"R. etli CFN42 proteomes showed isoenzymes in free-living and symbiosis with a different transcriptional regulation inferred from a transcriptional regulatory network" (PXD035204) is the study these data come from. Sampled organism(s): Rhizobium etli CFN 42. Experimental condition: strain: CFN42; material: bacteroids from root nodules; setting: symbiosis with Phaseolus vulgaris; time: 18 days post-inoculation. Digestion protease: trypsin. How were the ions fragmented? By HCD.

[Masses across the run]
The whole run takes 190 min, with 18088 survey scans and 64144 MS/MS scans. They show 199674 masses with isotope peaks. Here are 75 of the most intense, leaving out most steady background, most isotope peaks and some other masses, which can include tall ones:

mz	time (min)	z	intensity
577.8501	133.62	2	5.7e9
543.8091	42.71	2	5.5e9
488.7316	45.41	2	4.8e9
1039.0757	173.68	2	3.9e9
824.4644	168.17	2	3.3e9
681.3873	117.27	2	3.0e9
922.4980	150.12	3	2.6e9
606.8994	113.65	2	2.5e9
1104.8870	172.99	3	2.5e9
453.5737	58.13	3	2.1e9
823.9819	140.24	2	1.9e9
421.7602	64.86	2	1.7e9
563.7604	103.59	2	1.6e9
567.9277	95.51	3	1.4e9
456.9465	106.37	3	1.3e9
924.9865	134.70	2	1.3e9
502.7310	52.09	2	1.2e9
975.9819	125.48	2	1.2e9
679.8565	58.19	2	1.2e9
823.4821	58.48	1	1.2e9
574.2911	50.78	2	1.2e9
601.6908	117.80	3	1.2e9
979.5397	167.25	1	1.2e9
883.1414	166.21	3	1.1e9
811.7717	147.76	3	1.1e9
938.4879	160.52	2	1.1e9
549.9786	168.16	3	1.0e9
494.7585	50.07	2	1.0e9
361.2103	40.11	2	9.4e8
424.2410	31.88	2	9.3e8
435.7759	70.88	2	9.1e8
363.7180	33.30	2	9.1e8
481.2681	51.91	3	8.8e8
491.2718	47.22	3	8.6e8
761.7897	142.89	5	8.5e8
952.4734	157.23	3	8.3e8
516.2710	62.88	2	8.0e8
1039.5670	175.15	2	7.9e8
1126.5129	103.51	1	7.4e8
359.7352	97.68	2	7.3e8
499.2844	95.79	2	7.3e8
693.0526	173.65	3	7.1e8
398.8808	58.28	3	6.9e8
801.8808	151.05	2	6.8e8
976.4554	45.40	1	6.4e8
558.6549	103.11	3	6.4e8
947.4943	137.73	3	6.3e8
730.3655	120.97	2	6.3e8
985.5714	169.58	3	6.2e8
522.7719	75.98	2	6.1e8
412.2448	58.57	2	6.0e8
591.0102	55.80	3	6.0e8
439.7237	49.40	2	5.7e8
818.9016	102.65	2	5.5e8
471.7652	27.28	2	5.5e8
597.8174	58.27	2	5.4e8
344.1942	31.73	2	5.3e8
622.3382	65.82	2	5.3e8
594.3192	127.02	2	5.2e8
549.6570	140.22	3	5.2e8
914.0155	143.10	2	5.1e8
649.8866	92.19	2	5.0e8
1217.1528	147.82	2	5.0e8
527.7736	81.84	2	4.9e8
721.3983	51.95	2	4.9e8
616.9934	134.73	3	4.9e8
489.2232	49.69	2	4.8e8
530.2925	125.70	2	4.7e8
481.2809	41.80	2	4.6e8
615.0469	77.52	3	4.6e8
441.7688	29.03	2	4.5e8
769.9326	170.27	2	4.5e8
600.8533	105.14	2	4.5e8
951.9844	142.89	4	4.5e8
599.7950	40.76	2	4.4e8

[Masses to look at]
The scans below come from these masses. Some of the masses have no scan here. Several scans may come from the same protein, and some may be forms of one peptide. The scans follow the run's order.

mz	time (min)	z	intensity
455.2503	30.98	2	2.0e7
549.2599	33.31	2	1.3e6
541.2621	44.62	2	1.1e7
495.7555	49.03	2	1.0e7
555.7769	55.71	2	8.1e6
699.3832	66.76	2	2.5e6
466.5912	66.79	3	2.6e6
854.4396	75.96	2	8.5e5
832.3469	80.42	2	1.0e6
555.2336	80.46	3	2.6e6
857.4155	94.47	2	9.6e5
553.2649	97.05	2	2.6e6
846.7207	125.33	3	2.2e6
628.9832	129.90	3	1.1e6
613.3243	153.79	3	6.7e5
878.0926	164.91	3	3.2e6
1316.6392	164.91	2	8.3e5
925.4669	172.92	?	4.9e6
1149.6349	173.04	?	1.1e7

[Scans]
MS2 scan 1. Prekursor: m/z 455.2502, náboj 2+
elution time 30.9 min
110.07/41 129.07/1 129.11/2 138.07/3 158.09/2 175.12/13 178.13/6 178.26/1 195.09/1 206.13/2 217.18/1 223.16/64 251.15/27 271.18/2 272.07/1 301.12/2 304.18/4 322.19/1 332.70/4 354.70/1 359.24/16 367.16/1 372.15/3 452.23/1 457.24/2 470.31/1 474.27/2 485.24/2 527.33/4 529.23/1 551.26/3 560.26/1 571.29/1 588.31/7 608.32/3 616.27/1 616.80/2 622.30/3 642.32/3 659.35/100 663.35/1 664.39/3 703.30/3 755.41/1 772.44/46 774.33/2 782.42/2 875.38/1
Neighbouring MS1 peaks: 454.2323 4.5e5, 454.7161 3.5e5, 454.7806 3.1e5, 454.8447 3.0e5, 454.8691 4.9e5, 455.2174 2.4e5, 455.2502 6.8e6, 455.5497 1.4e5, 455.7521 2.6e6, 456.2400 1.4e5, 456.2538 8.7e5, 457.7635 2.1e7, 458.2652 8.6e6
Possible sequences: unidentified

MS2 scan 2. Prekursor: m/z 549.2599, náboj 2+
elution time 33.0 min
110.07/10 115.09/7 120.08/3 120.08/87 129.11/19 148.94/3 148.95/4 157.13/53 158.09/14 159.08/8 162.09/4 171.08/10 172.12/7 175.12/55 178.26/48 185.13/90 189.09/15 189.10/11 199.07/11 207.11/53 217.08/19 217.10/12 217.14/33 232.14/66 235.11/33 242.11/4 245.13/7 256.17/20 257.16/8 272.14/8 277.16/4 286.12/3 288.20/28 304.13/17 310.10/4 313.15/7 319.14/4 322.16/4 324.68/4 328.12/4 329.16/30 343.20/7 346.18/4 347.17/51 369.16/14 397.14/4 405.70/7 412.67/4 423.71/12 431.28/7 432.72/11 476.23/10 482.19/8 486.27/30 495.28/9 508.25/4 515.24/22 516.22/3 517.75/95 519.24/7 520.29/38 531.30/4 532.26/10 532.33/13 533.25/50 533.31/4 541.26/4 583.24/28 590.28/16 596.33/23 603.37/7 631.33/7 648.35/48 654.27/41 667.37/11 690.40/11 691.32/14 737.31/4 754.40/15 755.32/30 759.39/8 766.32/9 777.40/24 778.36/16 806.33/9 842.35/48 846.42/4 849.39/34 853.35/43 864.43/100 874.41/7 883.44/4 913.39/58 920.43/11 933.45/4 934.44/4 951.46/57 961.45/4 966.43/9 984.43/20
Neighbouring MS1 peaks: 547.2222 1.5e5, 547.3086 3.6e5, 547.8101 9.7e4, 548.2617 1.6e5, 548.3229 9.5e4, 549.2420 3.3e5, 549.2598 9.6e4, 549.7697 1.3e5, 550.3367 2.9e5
Possible sequences: {"LAASTATM[Oxidation]C[Carbamidomethyl]R": "99%"}
From: Aldose 1-epimerase protein (RHE_PB00010, Q2K1T9)
Fragment annotation: [(185.13, "b2"), (913.39, "y8"), (175.12, "y1"), (157.13, "a2"), (842.35, "y7"), (654.27, "y5"), (849.39, "y8-CH4SO"), (755.32, "y6"), (583.24, "y4"), (984.43, "y9"), (256.17, "b3"), (590.28, "y5-CH4SO"), (778.36, "y7-CH4SO"), (369.16, "y6-H2O^2"), (158.09, "y1-NH3"), (691.32, "y6-CH4SO"), (920.43, "y9-CH4SO"), (482.19, "y3"), (343.20, "b4"), (519.24, "y4-CH4SO"), (412.67, "y7-H2O^2"), (737.31, "y6-H2O")]

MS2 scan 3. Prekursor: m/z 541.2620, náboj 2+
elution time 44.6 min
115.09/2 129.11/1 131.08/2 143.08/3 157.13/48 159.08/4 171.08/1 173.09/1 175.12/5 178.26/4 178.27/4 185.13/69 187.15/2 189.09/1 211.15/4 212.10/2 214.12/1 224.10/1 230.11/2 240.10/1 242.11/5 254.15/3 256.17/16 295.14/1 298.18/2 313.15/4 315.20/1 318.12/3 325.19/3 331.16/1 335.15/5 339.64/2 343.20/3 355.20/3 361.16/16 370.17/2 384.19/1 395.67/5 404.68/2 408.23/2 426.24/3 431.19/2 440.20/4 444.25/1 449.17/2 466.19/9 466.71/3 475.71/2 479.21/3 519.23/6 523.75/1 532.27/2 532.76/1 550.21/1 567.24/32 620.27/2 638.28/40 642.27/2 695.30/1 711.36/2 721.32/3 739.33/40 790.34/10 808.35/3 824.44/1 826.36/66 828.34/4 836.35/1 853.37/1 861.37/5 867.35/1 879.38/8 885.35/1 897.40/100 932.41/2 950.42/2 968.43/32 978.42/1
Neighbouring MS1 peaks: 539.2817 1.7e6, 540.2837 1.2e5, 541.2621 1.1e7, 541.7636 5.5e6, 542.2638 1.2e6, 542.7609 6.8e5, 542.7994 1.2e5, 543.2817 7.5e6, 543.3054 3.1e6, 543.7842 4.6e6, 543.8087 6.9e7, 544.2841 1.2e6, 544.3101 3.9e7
Compared with scan 2, this peptide measures about 16.00 Da lighter. Recurring here: scan 2's b2, b3, b4 and y1. Moved by the same mass: scan 2's y3 to 466.19, y4 to 567.24, y5 to 638.28, y6 to 739.33, y7 to 826.36.
Possible sequences: {"LAASTATMC[Carbamidomethyl]R": "99%"}
From: Aldose 1-epimerase protein (RHE_PB00010, Q2K1T9)
Fragment annotation: [(897.40, "y8"), (185.13, "b2"), (826.36, "y7"), (157.13, "a2"), (739.33, "y6"), (638.28, "y5"), (968.43, "y9"), (567.24, "y4"), (256.17, "b3"), (361.16, "y6-H2O^2"), (466.19, "y3"), (879.38, "y8-H2O"), (175.12, "y1"), (335.15, "y2"), (159.08, "int(AS)"), (440.20, "y8-H2O^2"), (808.35, "y7-H2O"), (325.19, "b4-H2O"), (426.24, "b5-H2O"), (318.12, "y2-NH3"), (343.20, "b4"), (721.32, "y6-H2O"), (143.08, "int(AA)"), (404.68, "y7-H2O^2"), (230.11, "int(AAS)"), (475.71, "y9-H2O^2"), (115.09, "int(AA-CO)"), (950.42, "y9-H2O"), (449.17, "y3-NH3"), (620.27, "y5-H2O"), (212.10, "int(AAS-H2O)"), (370.17, "y6^2"), (131.08, "int(AS-CO)"), (315.20, "a4"), (171.08, "int(ST-H2O)"), (173.09, "int(TA)"), (444.25, "b5"), (331.16, "int(AAST)"), (550.21, "y4-NH3"), (189.09, "int(ST)")]

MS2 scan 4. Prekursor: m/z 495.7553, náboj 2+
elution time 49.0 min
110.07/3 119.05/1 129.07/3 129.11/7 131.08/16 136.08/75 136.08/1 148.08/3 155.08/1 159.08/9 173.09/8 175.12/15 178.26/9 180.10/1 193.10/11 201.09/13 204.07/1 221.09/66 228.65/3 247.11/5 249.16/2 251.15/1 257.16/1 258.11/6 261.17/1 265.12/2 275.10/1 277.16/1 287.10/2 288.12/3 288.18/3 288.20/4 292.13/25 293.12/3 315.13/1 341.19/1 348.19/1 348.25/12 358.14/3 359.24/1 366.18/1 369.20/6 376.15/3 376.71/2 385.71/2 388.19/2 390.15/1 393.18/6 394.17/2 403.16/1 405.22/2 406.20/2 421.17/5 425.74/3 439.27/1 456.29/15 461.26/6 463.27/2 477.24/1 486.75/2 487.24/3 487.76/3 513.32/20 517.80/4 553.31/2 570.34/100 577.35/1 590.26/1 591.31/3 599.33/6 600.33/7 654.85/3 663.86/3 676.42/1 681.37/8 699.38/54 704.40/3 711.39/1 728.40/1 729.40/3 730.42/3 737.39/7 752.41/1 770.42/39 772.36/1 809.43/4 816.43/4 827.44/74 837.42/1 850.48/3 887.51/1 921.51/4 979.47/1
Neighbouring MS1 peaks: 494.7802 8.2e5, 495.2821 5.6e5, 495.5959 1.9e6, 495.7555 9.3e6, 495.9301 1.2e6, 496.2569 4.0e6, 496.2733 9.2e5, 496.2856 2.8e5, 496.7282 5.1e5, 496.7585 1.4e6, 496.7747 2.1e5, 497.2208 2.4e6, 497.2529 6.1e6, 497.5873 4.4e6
Possible sequences: {"YGAEGGPALR": "99%"}
From: Aldose 1-epimerase protein (RHE_PB00010, Q2K1T9)
Fragment annotation: [(570.34, "y6"), (136.08, "imm Y"), (827.44, "y9"), (221.09, "b2"), (699.38, "y7"), (770.42, "y8"), (292.13, "b3"), (513.32, "y5"), (456.29, "y4"), (175.12, "y1"), (201.09, "int(AE)"), (193.10, "a2"), (173.09, "int(AE-CO)"), (681.37, "y7-H2O"), (258.11, "int(GAE)"), (393.18, "a4"), (421.17, "b4"), (288.20, "y2"), (809.43, "y9-H2O"), (129.07, "int(GA)"), (487.24, "parent-NH3^2"), (376.71, "y8-H2O^2"), (385.71, "y8^2"), (405.22, "y9-H2O^2"), (553.31, "y6-NH3"), (486.75, "parent-H2O^2"), (155.08, "int(GP)"), (277.16, "y6-NH3^2"), (439.27, "y4-NH3"), (752.41, "y8-H2O"), (359.24, "y3"), (315.13, "int(GAEG)"), (341.19, "y7-H2O^2"), (257.16, "y5^2"), (403.16, "b4-H2O")]

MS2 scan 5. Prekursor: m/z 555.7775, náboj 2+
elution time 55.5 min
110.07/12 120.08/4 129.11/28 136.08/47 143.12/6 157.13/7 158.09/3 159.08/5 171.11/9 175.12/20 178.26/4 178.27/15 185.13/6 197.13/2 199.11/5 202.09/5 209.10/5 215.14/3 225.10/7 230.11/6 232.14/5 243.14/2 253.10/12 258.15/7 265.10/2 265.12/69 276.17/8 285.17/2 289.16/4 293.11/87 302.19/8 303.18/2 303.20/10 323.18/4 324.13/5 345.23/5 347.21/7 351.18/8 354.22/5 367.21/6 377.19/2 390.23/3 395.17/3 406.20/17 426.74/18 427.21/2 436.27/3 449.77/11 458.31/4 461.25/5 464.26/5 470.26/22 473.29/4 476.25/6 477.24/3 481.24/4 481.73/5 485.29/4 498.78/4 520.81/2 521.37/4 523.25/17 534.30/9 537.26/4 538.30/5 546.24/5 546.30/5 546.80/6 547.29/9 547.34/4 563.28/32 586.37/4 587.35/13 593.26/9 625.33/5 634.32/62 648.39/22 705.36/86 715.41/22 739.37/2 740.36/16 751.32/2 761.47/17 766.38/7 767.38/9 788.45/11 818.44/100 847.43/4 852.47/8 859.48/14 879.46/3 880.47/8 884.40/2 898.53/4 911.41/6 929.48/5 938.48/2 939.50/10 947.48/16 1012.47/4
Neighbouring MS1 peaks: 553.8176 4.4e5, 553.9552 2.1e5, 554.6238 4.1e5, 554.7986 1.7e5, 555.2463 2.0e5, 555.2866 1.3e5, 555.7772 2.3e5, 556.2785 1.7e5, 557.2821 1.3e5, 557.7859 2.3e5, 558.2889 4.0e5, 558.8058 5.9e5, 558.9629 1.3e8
Possible sequences: {"YELAASEATR": "99%"}
From: Aldose 1-epimerase protein (RHE_PB00010, Q2K1T9)
Fragment annotation: [(818.44, "y8"), (293.11, "b2"), (705.36, "y7"), (265.12, "a2"), (634.32, "y6"), (136.08, "imm Y"), (563.28, "y5"), (175.12, "y1"), (406.20, "b3"), (947.48, "y9"), (276.17, "y2"), (347.21, "y3"), (157.13, "int(LA-CO)"), (230.11, "int(AAS)"), (185.13, "int(LA)"), (476.25, "y4"), (929.48, "y9-H2O"), (159.08, "int(AS)"), (215.14, "int(EL-CO)"), (477.24, "b4"), (158.09, "y1-NH3"), (243.14, "int(EL)")]
Probably co-isolated: DHAAMLAAGVR, charge 2, m/z 556.29; its peaks: b2 253.10, b3 324.13, b4 395.17, y5 473.29, y6 586.37, y8 788.45, y9 859.48

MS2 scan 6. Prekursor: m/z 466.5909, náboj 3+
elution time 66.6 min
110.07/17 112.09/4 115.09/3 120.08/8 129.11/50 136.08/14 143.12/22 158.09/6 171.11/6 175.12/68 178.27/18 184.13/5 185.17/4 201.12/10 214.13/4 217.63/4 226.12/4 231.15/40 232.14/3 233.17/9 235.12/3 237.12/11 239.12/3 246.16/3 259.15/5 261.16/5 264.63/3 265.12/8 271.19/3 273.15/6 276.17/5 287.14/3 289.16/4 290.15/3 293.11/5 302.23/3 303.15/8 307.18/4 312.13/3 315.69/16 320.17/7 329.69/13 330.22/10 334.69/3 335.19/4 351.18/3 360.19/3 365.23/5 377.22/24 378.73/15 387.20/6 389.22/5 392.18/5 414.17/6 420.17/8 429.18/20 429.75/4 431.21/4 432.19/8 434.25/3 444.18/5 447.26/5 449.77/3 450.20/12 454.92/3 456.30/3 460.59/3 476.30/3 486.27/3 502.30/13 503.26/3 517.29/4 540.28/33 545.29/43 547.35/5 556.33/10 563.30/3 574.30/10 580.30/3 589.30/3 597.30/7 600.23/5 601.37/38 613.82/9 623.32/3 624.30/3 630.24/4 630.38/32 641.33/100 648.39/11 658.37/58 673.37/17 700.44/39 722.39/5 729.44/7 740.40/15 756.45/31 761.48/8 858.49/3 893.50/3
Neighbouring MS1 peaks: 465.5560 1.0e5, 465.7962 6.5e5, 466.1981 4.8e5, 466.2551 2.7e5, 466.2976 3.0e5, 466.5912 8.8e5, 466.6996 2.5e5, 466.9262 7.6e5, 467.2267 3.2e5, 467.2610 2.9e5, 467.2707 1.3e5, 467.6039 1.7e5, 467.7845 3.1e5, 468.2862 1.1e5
Possible sequences: {"YRPQLVTYTTR": "99%"}
From: Hypothetical conserved protein (RHE_CH01077, Q2KBA1)
Fragment annotation: [(641.33, "y5"), (175.12, "y1"), (658.37, "b5"), (545.29, "b4"), (540.28, "y4"), (630.38, "a5"), (377.22, "y3"), (740.40, "y6"), (136.08, "imm Y"), (329.69, "b5^2"), (303.15, "b2-NH3"), (320.17, "b2"), (158.09, "y1-NH3"), (273.15, "b4^2"), (722.39, "y6-H2O"), (276.17, "y2"), (517.29, "a4"), (112.09, "imm R-NH3"), (429.75, "b7^2"), (623.32, "y5-H2O"), (460.59, "parent-H2O^3"), (858.49, "b7"), (624.30, "y5-NH3"), (360.19, "y3-NH3"), (264.63, "b4-NH3^2")]

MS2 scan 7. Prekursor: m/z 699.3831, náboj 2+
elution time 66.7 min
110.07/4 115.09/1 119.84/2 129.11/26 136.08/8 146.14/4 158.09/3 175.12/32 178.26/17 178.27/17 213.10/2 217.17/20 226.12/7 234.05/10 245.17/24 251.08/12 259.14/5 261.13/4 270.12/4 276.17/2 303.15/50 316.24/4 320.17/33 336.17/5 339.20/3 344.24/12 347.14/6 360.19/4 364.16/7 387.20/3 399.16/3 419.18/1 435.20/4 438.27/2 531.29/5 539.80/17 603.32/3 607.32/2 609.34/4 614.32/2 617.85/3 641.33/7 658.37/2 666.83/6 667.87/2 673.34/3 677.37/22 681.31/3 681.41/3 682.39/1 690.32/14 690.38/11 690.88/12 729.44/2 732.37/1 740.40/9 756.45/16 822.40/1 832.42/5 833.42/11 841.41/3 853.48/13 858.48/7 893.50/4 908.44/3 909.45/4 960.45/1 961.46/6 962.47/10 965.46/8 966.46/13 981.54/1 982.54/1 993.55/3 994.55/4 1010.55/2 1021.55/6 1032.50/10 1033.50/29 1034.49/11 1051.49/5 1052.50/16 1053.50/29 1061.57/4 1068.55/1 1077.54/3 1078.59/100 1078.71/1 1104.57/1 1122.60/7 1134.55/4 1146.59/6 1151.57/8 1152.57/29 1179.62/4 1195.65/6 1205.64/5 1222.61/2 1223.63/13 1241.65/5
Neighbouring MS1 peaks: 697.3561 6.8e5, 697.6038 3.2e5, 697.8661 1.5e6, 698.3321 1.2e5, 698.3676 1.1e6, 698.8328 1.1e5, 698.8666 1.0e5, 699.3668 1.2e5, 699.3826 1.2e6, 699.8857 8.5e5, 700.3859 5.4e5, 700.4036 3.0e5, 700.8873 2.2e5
Same neutral mass as scan 6, at another charge and at about the same time. Recurring here: that scan's b2, b5, b7, y1, y2, y5 and y6.
Possible sequences: {"YRPQLVTYTTR": "99%"}
From: Hypothetical conserved protein (RHE_CH01077, Q2KBA1)
Fragment annotation: [(1078.59, "y9"), (303.15, "b2-NH3"), (320.17, "b2"), (175.12, "y1"), (539.80, "y9^2"), (853.48, "y7"), (690.88, "parent-NH3^2"), (690.38, "parent-H2O^2"), (740.40, "y6"), (136.08, "imm Y"), (226.12, "int(PQ)"), (641.33, "y5"), (1122.60, "b9"), (858.48, "b7"), (1021.55, "b8"), (259.14, "y2-NH3"), (1205.64, "b10-H2O"), (531.29, "y9-NH3^2"), (609.34, "y10-NH3^2"), (360.19, "y3-NH3"), (1061.57, "y9-NH3"), (158.09, "y1-NH3"), (339.20, "int(PQL)"), (617.85, "y10^2"), (603.32, "b10-H2O^2"), (993.55, "a8"), (276.17, "y2"), (438.27, "int(PQLV)"), (658.37, "b5"), (982.54, "y8 13C"), (981.54, "y8")]

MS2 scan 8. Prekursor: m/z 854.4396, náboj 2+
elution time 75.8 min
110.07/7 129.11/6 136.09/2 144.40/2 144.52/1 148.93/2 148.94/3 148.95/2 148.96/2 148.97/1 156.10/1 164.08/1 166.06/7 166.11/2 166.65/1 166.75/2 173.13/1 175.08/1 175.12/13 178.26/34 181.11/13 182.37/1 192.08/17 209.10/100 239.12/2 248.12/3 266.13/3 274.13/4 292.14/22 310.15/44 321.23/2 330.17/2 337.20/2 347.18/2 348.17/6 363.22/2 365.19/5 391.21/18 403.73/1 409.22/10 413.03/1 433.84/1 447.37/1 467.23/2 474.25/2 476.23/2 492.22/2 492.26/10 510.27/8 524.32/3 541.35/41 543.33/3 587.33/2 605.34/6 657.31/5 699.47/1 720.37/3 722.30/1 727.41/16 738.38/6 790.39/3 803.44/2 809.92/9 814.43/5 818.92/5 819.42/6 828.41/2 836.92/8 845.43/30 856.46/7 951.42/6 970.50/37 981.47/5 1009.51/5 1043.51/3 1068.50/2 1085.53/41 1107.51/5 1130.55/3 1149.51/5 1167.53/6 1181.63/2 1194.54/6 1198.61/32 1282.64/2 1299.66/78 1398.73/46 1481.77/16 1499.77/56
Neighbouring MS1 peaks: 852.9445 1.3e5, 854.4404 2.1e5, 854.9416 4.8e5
Possible sequences: {"AHTVTLDNEGEPGLVR": "99%"}
From: Aldose 1-epimerase protein (RHE_PB00010, Q2K1T9)
Fragment annotation: [(209.10, "b2"), (1299.66, "y12"), (1499.77, "y14"), (1398.73, "y13"), (310.15, "b3"), (1085.53, "y10"), (541.35, "y5"), (970.50, "y9"), (1198.61, "y11"), (845.43, "parent-H2O^2"), (292.14, "b3-H2O"), (391.21, "b4-H2O"), (1481.77, "y14-H2O"), (727.41, "y7"), (175.12, "y1"), (181.11, "a2"), (492.26, "b5-H2O"), (409.22, "b4"), (809.92, "y15-H2O^2"), (510.27, "b5"), (110.07, "imm H"), (856.46, "y8"), (605.34, "b6-H2O"), (819.42, "y15^2 13C"), (738.38, "b7"), (1167.53, "b11"), (818.92, "y15^2"), (981.47, "b9"), (1149.51, "b11-H2O"), (720.37, "b7-H2O"), (524.32, "y5-NH3"), (239.12, "int(HT)"), (1068.50, "y10-NH3"), (1282.64, "y12-NH3"), (330.17, "int(TLD)")]

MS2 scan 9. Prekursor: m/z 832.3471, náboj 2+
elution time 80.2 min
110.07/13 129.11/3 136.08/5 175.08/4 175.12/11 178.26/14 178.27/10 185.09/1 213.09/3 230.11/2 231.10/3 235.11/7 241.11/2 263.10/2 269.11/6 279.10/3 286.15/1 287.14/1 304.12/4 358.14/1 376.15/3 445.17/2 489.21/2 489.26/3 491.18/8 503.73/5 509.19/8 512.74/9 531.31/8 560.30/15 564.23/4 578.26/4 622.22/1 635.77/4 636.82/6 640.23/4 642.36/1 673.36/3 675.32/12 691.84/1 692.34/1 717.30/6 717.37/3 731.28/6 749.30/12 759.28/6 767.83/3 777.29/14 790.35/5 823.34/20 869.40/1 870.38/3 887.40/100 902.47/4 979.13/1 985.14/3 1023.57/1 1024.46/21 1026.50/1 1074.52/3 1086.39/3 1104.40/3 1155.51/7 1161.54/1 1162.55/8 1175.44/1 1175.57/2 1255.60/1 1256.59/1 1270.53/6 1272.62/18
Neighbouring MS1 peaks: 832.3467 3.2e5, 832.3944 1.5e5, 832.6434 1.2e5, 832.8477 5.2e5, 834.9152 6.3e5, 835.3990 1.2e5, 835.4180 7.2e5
Possible sequences: {"ETYDMHPDDAWQR": "99%"}
From: Ribonuclease D (rnd2, Q2KA38)
Fragment annotation: [(887.40, "y7"), (1024.46, "y8"), (823.34, "parent-H2O^2"), (560.30, "y4"), (777.29, "b6"), (110.07, "imm H"), (749.30, "a6"), (675.32, "y5"), (175.12, "y1"), (512.74, "y8^2"), (491.18, "b4-H2O"), (509.19, "b4"), (1155.51, "y9"), (269.11, "int(MH)"), (1270.53, "y10"), (717.30, "y11^2"), (759.28, "b6-H2O"), (136.08, "imm Y"), (503.73, "y8-H2O^2"), (790.35, "y6"), (578.26, "y9^2"), (640.23, "b5"), (635.77, "y10^2"), (279.10, "int(YD)"), (213.09, "b2-H2O"), (489.26, "y3"), (231.10, "b2"), (376.15, "b3-H2O"), (1104.40, "b9"), (767.83, "y12^2"), (870.38, "y7-NH3"), (1086.39, "b9-H2O"), (241.11, "int(MH-CO)"), (869.40, "y7-H2O"), (286.15, "y2-NH3"), (622.22, "b5-H2O"), (1175.44, "b10")]

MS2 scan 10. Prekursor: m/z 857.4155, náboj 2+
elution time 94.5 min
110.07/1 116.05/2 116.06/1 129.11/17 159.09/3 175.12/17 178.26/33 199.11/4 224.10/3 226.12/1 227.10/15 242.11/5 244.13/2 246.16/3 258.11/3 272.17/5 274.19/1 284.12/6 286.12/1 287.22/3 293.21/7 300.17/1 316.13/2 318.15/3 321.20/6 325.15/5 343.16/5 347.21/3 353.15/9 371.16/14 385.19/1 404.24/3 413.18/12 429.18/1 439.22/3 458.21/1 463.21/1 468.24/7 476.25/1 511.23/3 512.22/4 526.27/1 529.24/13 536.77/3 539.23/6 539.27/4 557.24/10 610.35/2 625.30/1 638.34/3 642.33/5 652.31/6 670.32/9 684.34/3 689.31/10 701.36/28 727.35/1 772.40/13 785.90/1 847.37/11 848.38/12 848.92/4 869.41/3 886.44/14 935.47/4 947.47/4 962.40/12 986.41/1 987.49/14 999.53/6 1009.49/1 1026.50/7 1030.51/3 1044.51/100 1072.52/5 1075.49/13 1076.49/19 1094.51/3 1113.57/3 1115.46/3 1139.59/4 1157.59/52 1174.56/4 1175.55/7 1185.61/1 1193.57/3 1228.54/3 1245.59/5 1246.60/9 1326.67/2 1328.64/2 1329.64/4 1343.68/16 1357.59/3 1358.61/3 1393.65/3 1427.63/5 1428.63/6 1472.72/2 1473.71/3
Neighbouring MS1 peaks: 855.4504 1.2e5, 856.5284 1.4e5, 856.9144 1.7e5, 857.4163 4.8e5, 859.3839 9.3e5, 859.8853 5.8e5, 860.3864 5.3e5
Possible sequences: {"SGPEWLGTNAPQETAR": "99%"}
From: Glutathione S-transferase protein (gstc, Q2K1D5)
Fragment annotation: [(1044.51, "y10"), (1157.59, "y11"), (701.36, "y6"), (175.12, "y1"), (1343.68, "y12"), (227.10, "int(PE)"), (886.44, "y8"), (371.16, "b4"), (987.49, "y9"), (772.40, "y7"), (529.24, "a5"), (413.18, "int(PEW)"), (557.24, "b5"), (353.15, "b4-H2O"), (670.32, "b6"), (1026.50, "y10-H2O"), (652.31, "b6-H2O"), (284.12, "int(GPE)"), (539.23, "b5-H2O"), (642.33, "a6"), (242.11, "b3"), (343.16, "a4"), (272.17, "int(WL-CO)"), (199.11, "int(PE-CO)"), (1139.59, "y11-H2O"), (347.21, "y3"), (246.16, "y2"), (684.34, "y6-NH3"), (258.11, "int(QE)"), (159.09, "imm W"), (869.41, "y8-NH3"), (224.10, "b3-H2O"), (316.13, "int(EW)"), (1472.72, "y13"), (300.17, "int(WL)"), (727.35, "b7"), (476.25, "y4"), (526.27, "int(PEWL)"), (226.12, "int(PQ)")]

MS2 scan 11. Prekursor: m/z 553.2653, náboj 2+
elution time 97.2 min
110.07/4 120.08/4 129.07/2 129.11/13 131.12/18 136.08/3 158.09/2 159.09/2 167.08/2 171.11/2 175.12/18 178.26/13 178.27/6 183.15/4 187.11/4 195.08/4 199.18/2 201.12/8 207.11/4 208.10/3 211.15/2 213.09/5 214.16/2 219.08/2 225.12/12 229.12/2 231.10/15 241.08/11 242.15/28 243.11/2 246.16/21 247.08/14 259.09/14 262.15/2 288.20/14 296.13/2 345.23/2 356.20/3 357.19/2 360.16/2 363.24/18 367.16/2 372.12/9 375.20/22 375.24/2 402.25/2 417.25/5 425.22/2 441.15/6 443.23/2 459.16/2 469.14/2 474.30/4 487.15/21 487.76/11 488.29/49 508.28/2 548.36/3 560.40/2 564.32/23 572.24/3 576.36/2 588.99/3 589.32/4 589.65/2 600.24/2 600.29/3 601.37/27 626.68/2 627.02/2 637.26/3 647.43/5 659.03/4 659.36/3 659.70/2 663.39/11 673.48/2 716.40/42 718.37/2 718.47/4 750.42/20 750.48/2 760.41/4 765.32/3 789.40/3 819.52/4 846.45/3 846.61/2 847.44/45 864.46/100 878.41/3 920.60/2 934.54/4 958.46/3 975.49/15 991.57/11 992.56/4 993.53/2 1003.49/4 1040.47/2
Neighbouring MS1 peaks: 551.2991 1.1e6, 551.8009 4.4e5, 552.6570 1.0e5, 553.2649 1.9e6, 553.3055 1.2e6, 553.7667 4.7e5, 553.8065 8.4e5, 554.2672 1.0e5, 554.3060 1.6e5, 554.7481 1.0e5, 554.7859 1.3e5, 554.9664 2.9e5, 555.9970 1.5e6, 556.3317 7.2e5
Possible sequences: {"EEMDILEAR": "99%"}
From: Ribonuclease D (rnd2, Q2KA38)
Fragment annotation: [(488.29, "y4"), (847.44, "y7"), (716.40, "y6"), (601.37, "y5"), (375.20, "y3"), (487.15, "b4-H2O"), (246.16, "y2"), (175.12, "y1"), (231.10, "a2"), (259.09, "b2"), (241.08, "b2-H2O"), (372.12, "b3-H2O"), (958.46, "y8-H2O"), (360.16, "int(MDI)"), (600.24, "b5-H2O"), (158.09, "y1-NH3"), (357.19, "y3-H2O")]

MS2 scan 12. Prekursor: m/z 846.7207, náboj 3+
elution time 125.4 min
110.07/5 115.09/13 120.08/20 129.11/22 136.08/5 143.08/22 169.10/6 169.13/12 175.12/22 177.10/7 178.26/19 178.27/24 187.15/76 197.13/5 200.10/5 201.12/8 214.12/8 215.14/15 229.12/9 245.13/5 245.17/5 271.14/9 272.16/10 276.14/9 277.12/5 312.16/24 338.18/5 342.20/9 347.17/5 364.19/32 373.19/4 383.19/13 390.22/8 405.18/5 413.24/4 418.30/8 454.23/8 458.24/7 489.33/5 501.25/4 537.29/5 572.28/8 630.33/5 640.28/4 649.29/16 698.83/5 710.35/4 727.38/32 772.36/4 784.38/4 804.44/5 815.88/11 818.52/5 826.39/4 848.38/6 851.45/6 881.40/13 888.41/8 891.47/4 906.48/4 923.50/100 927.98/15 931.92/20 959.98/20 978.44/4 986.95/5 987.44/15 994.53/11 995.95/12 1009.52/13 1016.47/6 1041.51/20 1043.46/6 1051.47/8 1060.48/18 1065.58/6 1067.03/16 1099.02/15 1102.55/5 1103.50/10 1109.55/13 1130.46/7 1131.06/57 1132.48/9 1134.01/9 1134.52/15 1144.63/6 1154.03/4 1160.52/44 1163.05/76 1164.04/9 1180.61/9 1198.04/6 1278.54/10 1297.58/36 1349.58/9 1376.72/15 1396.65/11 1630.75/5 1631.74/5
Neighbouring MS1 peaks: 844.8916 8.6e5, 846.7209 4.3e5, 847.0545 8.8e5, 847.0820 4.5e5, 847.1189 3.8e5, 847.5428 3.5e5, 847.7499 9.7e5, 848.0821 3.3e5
Possible sequences: not identified

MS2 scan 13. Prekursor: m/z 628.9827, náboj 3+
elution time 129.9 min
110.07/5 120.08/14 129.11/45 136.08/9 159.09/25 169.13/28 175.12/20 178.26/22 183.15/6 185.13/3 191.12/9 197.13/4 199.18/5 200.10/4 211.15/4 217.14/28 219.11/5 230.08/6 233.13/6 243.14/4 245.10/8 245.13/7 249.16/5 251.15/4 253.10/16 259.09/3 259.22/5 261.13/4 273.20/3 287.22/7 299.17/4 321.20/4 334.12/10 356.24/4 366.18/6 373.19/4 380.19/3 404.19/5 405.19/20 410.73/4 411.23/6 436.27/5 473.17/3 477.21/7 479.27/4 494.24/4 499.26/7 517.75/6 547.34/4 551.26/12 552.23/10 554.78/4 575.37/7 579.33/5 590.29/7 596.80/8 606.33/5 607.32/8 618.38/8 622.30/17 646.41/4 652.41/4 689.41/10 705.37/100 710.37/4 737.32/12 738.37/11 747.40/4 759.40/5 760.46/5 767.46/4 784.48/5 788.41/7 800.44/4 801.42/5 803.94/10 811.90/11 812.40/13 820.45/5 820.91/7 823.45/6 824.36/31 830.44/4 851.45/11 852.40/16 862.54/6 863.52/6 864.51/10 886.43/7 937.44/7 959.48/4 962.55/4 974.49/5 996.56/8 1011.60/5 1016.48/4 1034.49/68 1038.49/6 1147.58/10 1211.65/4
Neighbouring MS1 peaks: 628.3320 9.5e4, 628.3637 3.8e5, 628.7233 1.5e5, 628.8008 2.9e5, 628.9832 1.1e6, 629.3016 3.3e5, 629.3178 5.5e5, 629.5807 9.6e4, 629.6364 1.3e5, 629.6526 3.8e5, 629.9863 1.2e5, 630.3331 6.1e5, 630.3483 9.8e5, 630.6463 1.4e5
Possible sequences: {"LMQVEHLPLSDAFNDR": "99%"}
From: Glycosyltransferase (Sulfolipid biosynthesis) protein (sqdD, Q2K4L1)
Fragment annotation: [(1034.49, "y9"), (824.36, "y7"), (217.14, "a2"), (175.12, "y1"), (622.30, "y5"), (120.08, "imm F"), (812.40, "y14-NH3^2"), (737.32, "y6"), (551.26, "y4"), (811.90, "y14-H2O^2"), (738.37, "b6"), (851.45, "b7"), (1147.58, "y10"), (937.44, "y8"), (245.13, "b2"), (820.91, "y14^2"), (886.43, "y15^2"), (823.45, "a7"), (366.18, "int(VEH)"), (517.75, "y9^2"), (404.19, "y3"), (110.07, "imm H"), (479.27, "int(VEHL)"), (1016.48, "y9-H2O"), (494.24, "int(QVEH)"), (710.37, "a6"), (373.19, "b3"), (380.19, "int(EHL)")]

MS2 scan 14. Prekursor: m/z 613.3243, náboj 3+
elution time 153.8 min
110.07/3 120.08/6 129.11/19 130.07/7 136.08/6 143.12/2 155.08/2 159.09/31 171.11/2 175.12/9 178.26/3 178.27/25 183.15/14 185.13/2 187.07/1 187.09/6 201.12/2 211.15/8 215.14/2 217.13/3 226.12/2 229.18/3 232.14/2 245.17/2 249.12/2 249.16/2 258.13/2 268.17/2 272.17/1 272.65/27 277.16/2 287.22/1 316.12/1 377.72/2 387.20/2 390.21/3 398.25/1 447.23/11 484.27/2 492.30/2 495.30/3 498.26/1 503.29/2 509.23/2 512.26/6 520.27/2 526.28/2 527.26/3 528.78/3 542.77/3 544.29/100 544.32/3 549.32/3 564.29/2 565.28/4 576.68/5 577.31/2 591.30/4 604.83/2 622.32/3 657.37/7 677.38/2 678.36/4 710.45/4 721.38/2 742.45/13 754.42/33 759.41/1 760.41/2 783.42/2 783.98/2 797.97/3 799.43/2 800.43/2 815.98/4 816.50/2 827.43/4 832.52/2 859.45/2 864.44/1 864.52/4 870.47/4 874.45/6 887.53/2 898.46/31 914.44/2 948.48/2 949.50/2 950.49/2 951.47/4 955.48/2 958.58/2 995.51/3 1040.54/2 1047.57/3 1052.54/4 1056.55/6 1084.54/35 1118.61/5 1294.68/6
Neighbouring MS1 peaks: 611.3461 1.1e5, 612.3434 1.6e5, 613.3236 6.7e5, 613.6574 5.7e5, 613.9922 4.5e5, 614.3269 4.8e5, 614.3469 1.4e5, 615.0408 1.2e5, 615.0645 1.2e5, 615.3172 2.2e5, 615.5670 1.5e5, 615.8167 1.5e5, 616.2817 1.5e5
Possible sequences: {"GLGFHPAFAWPLPGASGR": "99%"}
From: Aldose 1-epimerase protein (RHE_PB00010, Q2K1T9)
Fragment annotation: [(544.29, "y6"), (1084.54, "b10"), (754.42, "y8"), (159.09, "imm W"), (898.46, "b9"), (272.65, "y6^2"), (183.15, "int(PL-CO)"), (447.23, "y5"), (175.12, "y1"), (211.15, "int(PL)"), (657.37, "y7"), (512.26, "b5"), (120.08, "imm F"), (1056.55, "a10"), (1294.68, "b12"), (827.43, "b8"), (591.30, "b11^2"), (870.47, "a9"), (542.77, "b10^2"), (110.07, "imm H"), (390.21, "y4"), (527.26, "y6-NH3"), (143.12, "a2"), (226.12, "int(PGA)"), (258.13, "int(AW)"), (377.72, "y8^2"), (171.11, "b2"), (155.08, "int(PG)"), (387.20, "int(PAFA)"), (484.27, "a5"), (800.43, "a8 13C"), (799.43, "a8"), (526.28, "y6-H2O"), (232.14, "y2"), (268.17, "int(LPG)")]

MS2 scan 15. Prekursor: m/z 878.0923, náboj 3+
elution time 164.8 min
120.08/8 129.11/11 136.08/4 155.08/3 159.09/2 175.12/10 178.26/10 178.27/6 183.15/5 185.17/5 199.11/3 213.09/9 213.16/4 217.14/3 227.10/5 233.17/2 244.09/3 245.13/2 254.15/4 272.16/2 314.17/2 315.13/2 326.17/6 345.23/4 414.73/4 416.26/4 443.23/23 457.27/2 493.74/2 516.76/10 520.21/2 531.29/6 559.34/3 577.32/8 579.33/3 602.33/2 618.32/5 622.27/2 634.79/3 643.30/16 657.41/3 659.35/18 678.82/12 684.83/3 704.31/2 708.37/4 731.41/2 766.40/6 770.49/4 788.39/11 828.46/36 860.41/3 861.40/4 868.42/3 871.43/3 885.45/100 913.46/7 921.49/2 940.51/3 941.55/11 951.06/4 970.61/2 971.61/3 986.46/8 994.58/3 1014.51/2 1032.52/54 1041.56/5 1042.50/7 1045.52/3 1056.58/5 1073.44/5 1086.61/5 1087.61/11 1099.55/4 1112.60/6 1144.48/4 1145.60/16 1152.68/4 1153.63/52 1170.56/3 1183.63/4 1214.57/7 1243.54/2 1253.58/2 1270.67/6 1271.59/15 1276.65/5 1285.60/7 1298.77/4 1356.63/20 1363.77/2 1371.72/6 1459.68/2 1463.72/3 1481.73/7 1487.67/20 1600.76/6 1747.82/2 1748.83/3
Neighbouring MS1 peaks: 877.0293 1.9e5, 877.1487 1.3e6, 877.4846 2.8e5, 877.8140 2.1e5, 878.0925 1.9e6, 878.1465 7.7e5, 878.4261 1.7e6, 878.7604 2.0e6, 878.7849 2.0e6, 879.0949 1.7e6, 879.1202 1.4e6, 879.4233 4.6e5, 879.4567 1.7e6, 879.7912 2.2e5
Possible sequences: {"LVLDHGMFEQDAMIFPEGAGEGLR": "99%"}
From: Aldose 1-epimerase protein (RHE_PB00010, Q2K1T9)
Fragment annotation: [(885.45, "y9"), (1032.52, "y10"), (443.23, "y9^2"), (1487.67, "b13"), (1356.63, "b12"), (659.35, "y7"), (643.30, "b11^2"), (1145.60, "y11"), (678.82, "b12^2"), (788.39, "y8"), (175.12, "y1"), (516.76, "y10^2"), (120.08, "imm F"), (1042.50, "b9"), (1285.60, "b11"), (913.46, "b8"), (1600.76, "b14"), (531.29, "y5"), (766.40, "b7"), (185.17, "a2"), (1276.65, "y12"), (227.10, "int(PE)"), (213.16, "b2"), (345.23, "y3"), (199.11, "int(PE-CO)"), (244.09, "int(QD)"), (217.14, "int(MI-CO)"), (860.41, "y16^2"), (634.79, "b11-NH3^2"), (1748.83, "b15 13C"), (1170.56, "b10"), (868.42, "y9-NH3"), (1459.68, "a13"), (1014.51, "y10-H2O"), (315.13, "int(QDA)"), (245.13, "int(MI)"), (602.33, "y6"), (1747.82, "b15"), (520.21, "int(FEQD)")]
Probably co-isolated: IGHSLAEYDLDGPLPDLPISDQLR, charge 3, m/z 878.79; its peaks: y3 416.26, b6 579.33, y5 618.32, b7 708.37, y6 731.41, y7 828.46, b8 871.43, y8 941.55, b9 986.46, y9 1056.58, b10 1099.55, y10 1153.63, b11 1214.57, b12 1271.59, y12 1363.77, b14 1481.73

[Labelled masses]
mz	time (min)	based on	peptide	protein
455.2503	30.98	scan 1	unlabelled	-
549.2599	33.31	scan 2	LAASTATM[Oxidation]C[Carbamidomethyl]R	Aldose 1-epimerase protein (Q2K1T9)
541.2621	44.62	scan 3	LAASTATMC[Carbamidomethyl]R	Aldose 1-epimerase protein (Q2K1T9)
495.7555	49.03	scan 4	YGAEGGPALR	Aldose 1-epimerase protein (Q2K1T9)
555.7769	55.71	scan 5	YELAASEATR	Aldose 1-epimerase protein (Q2K1T9)
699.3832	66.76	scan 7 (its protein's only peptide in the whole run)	YRPQLVTYTTR	Hypothetical conserved protein (Q2KBA1) (rests on one peptide)
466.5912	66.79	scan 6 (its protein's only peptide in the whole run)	YRPQLVTYTTR	Hypothetical conserved protein (Q2KBA1) (rests on one peptide)
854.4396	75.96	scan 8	AHTVTLDNEGEPGLVR	Aldose 1-epimerase protein (Q2K1T9)
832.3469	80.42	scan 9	ETYDMHPDDAWQR	rnd2
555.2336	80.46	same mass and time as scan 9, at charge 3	ETYDMHPDDAWQR	rnd2
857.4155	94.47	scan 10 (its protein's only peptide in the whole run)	SGPEWLGTNAPQETAR	gstc (rests on one peptide)
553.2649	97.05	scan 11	EEMDILEAR	rnd2
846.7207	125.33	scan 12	unlabelled	-
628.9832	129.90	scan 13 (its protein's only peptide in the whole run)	LMQVEHLPLSDAFNDR	sqdD (rests on one peptide)
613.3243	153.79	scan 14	GLGFHPAFAWPLPGASGR	Aldose 1-epimerase protein (Q2K1T9)
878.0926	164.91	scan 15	LVLDHGMFEQDAMIFPEGAGEGLR	Aldose 1-epimerase protein (Q2K1T9)
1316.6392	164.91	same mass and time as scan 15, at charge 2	LVLDHGMFEQDAMIFPEGAGEGLR	Aldose 1-epimerase protein (Q2K1T9)
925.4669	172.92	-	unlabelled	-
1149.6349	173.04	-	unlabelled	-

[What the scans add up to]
- Scans 2, 3, 4, 5, 8, 14 and 15: 6 peptides of Aldose 1-epimerase protein (RHE_PB00010, Q2K1T9). These scans cover residues 84-103, 140-173 and 193-226 of its 289 residues.
- Scans 9 and 11: 2 peptides of Ribonuclease D (rnd2, Q2KA38). These scans cover residues 178-199 of its 381 residues.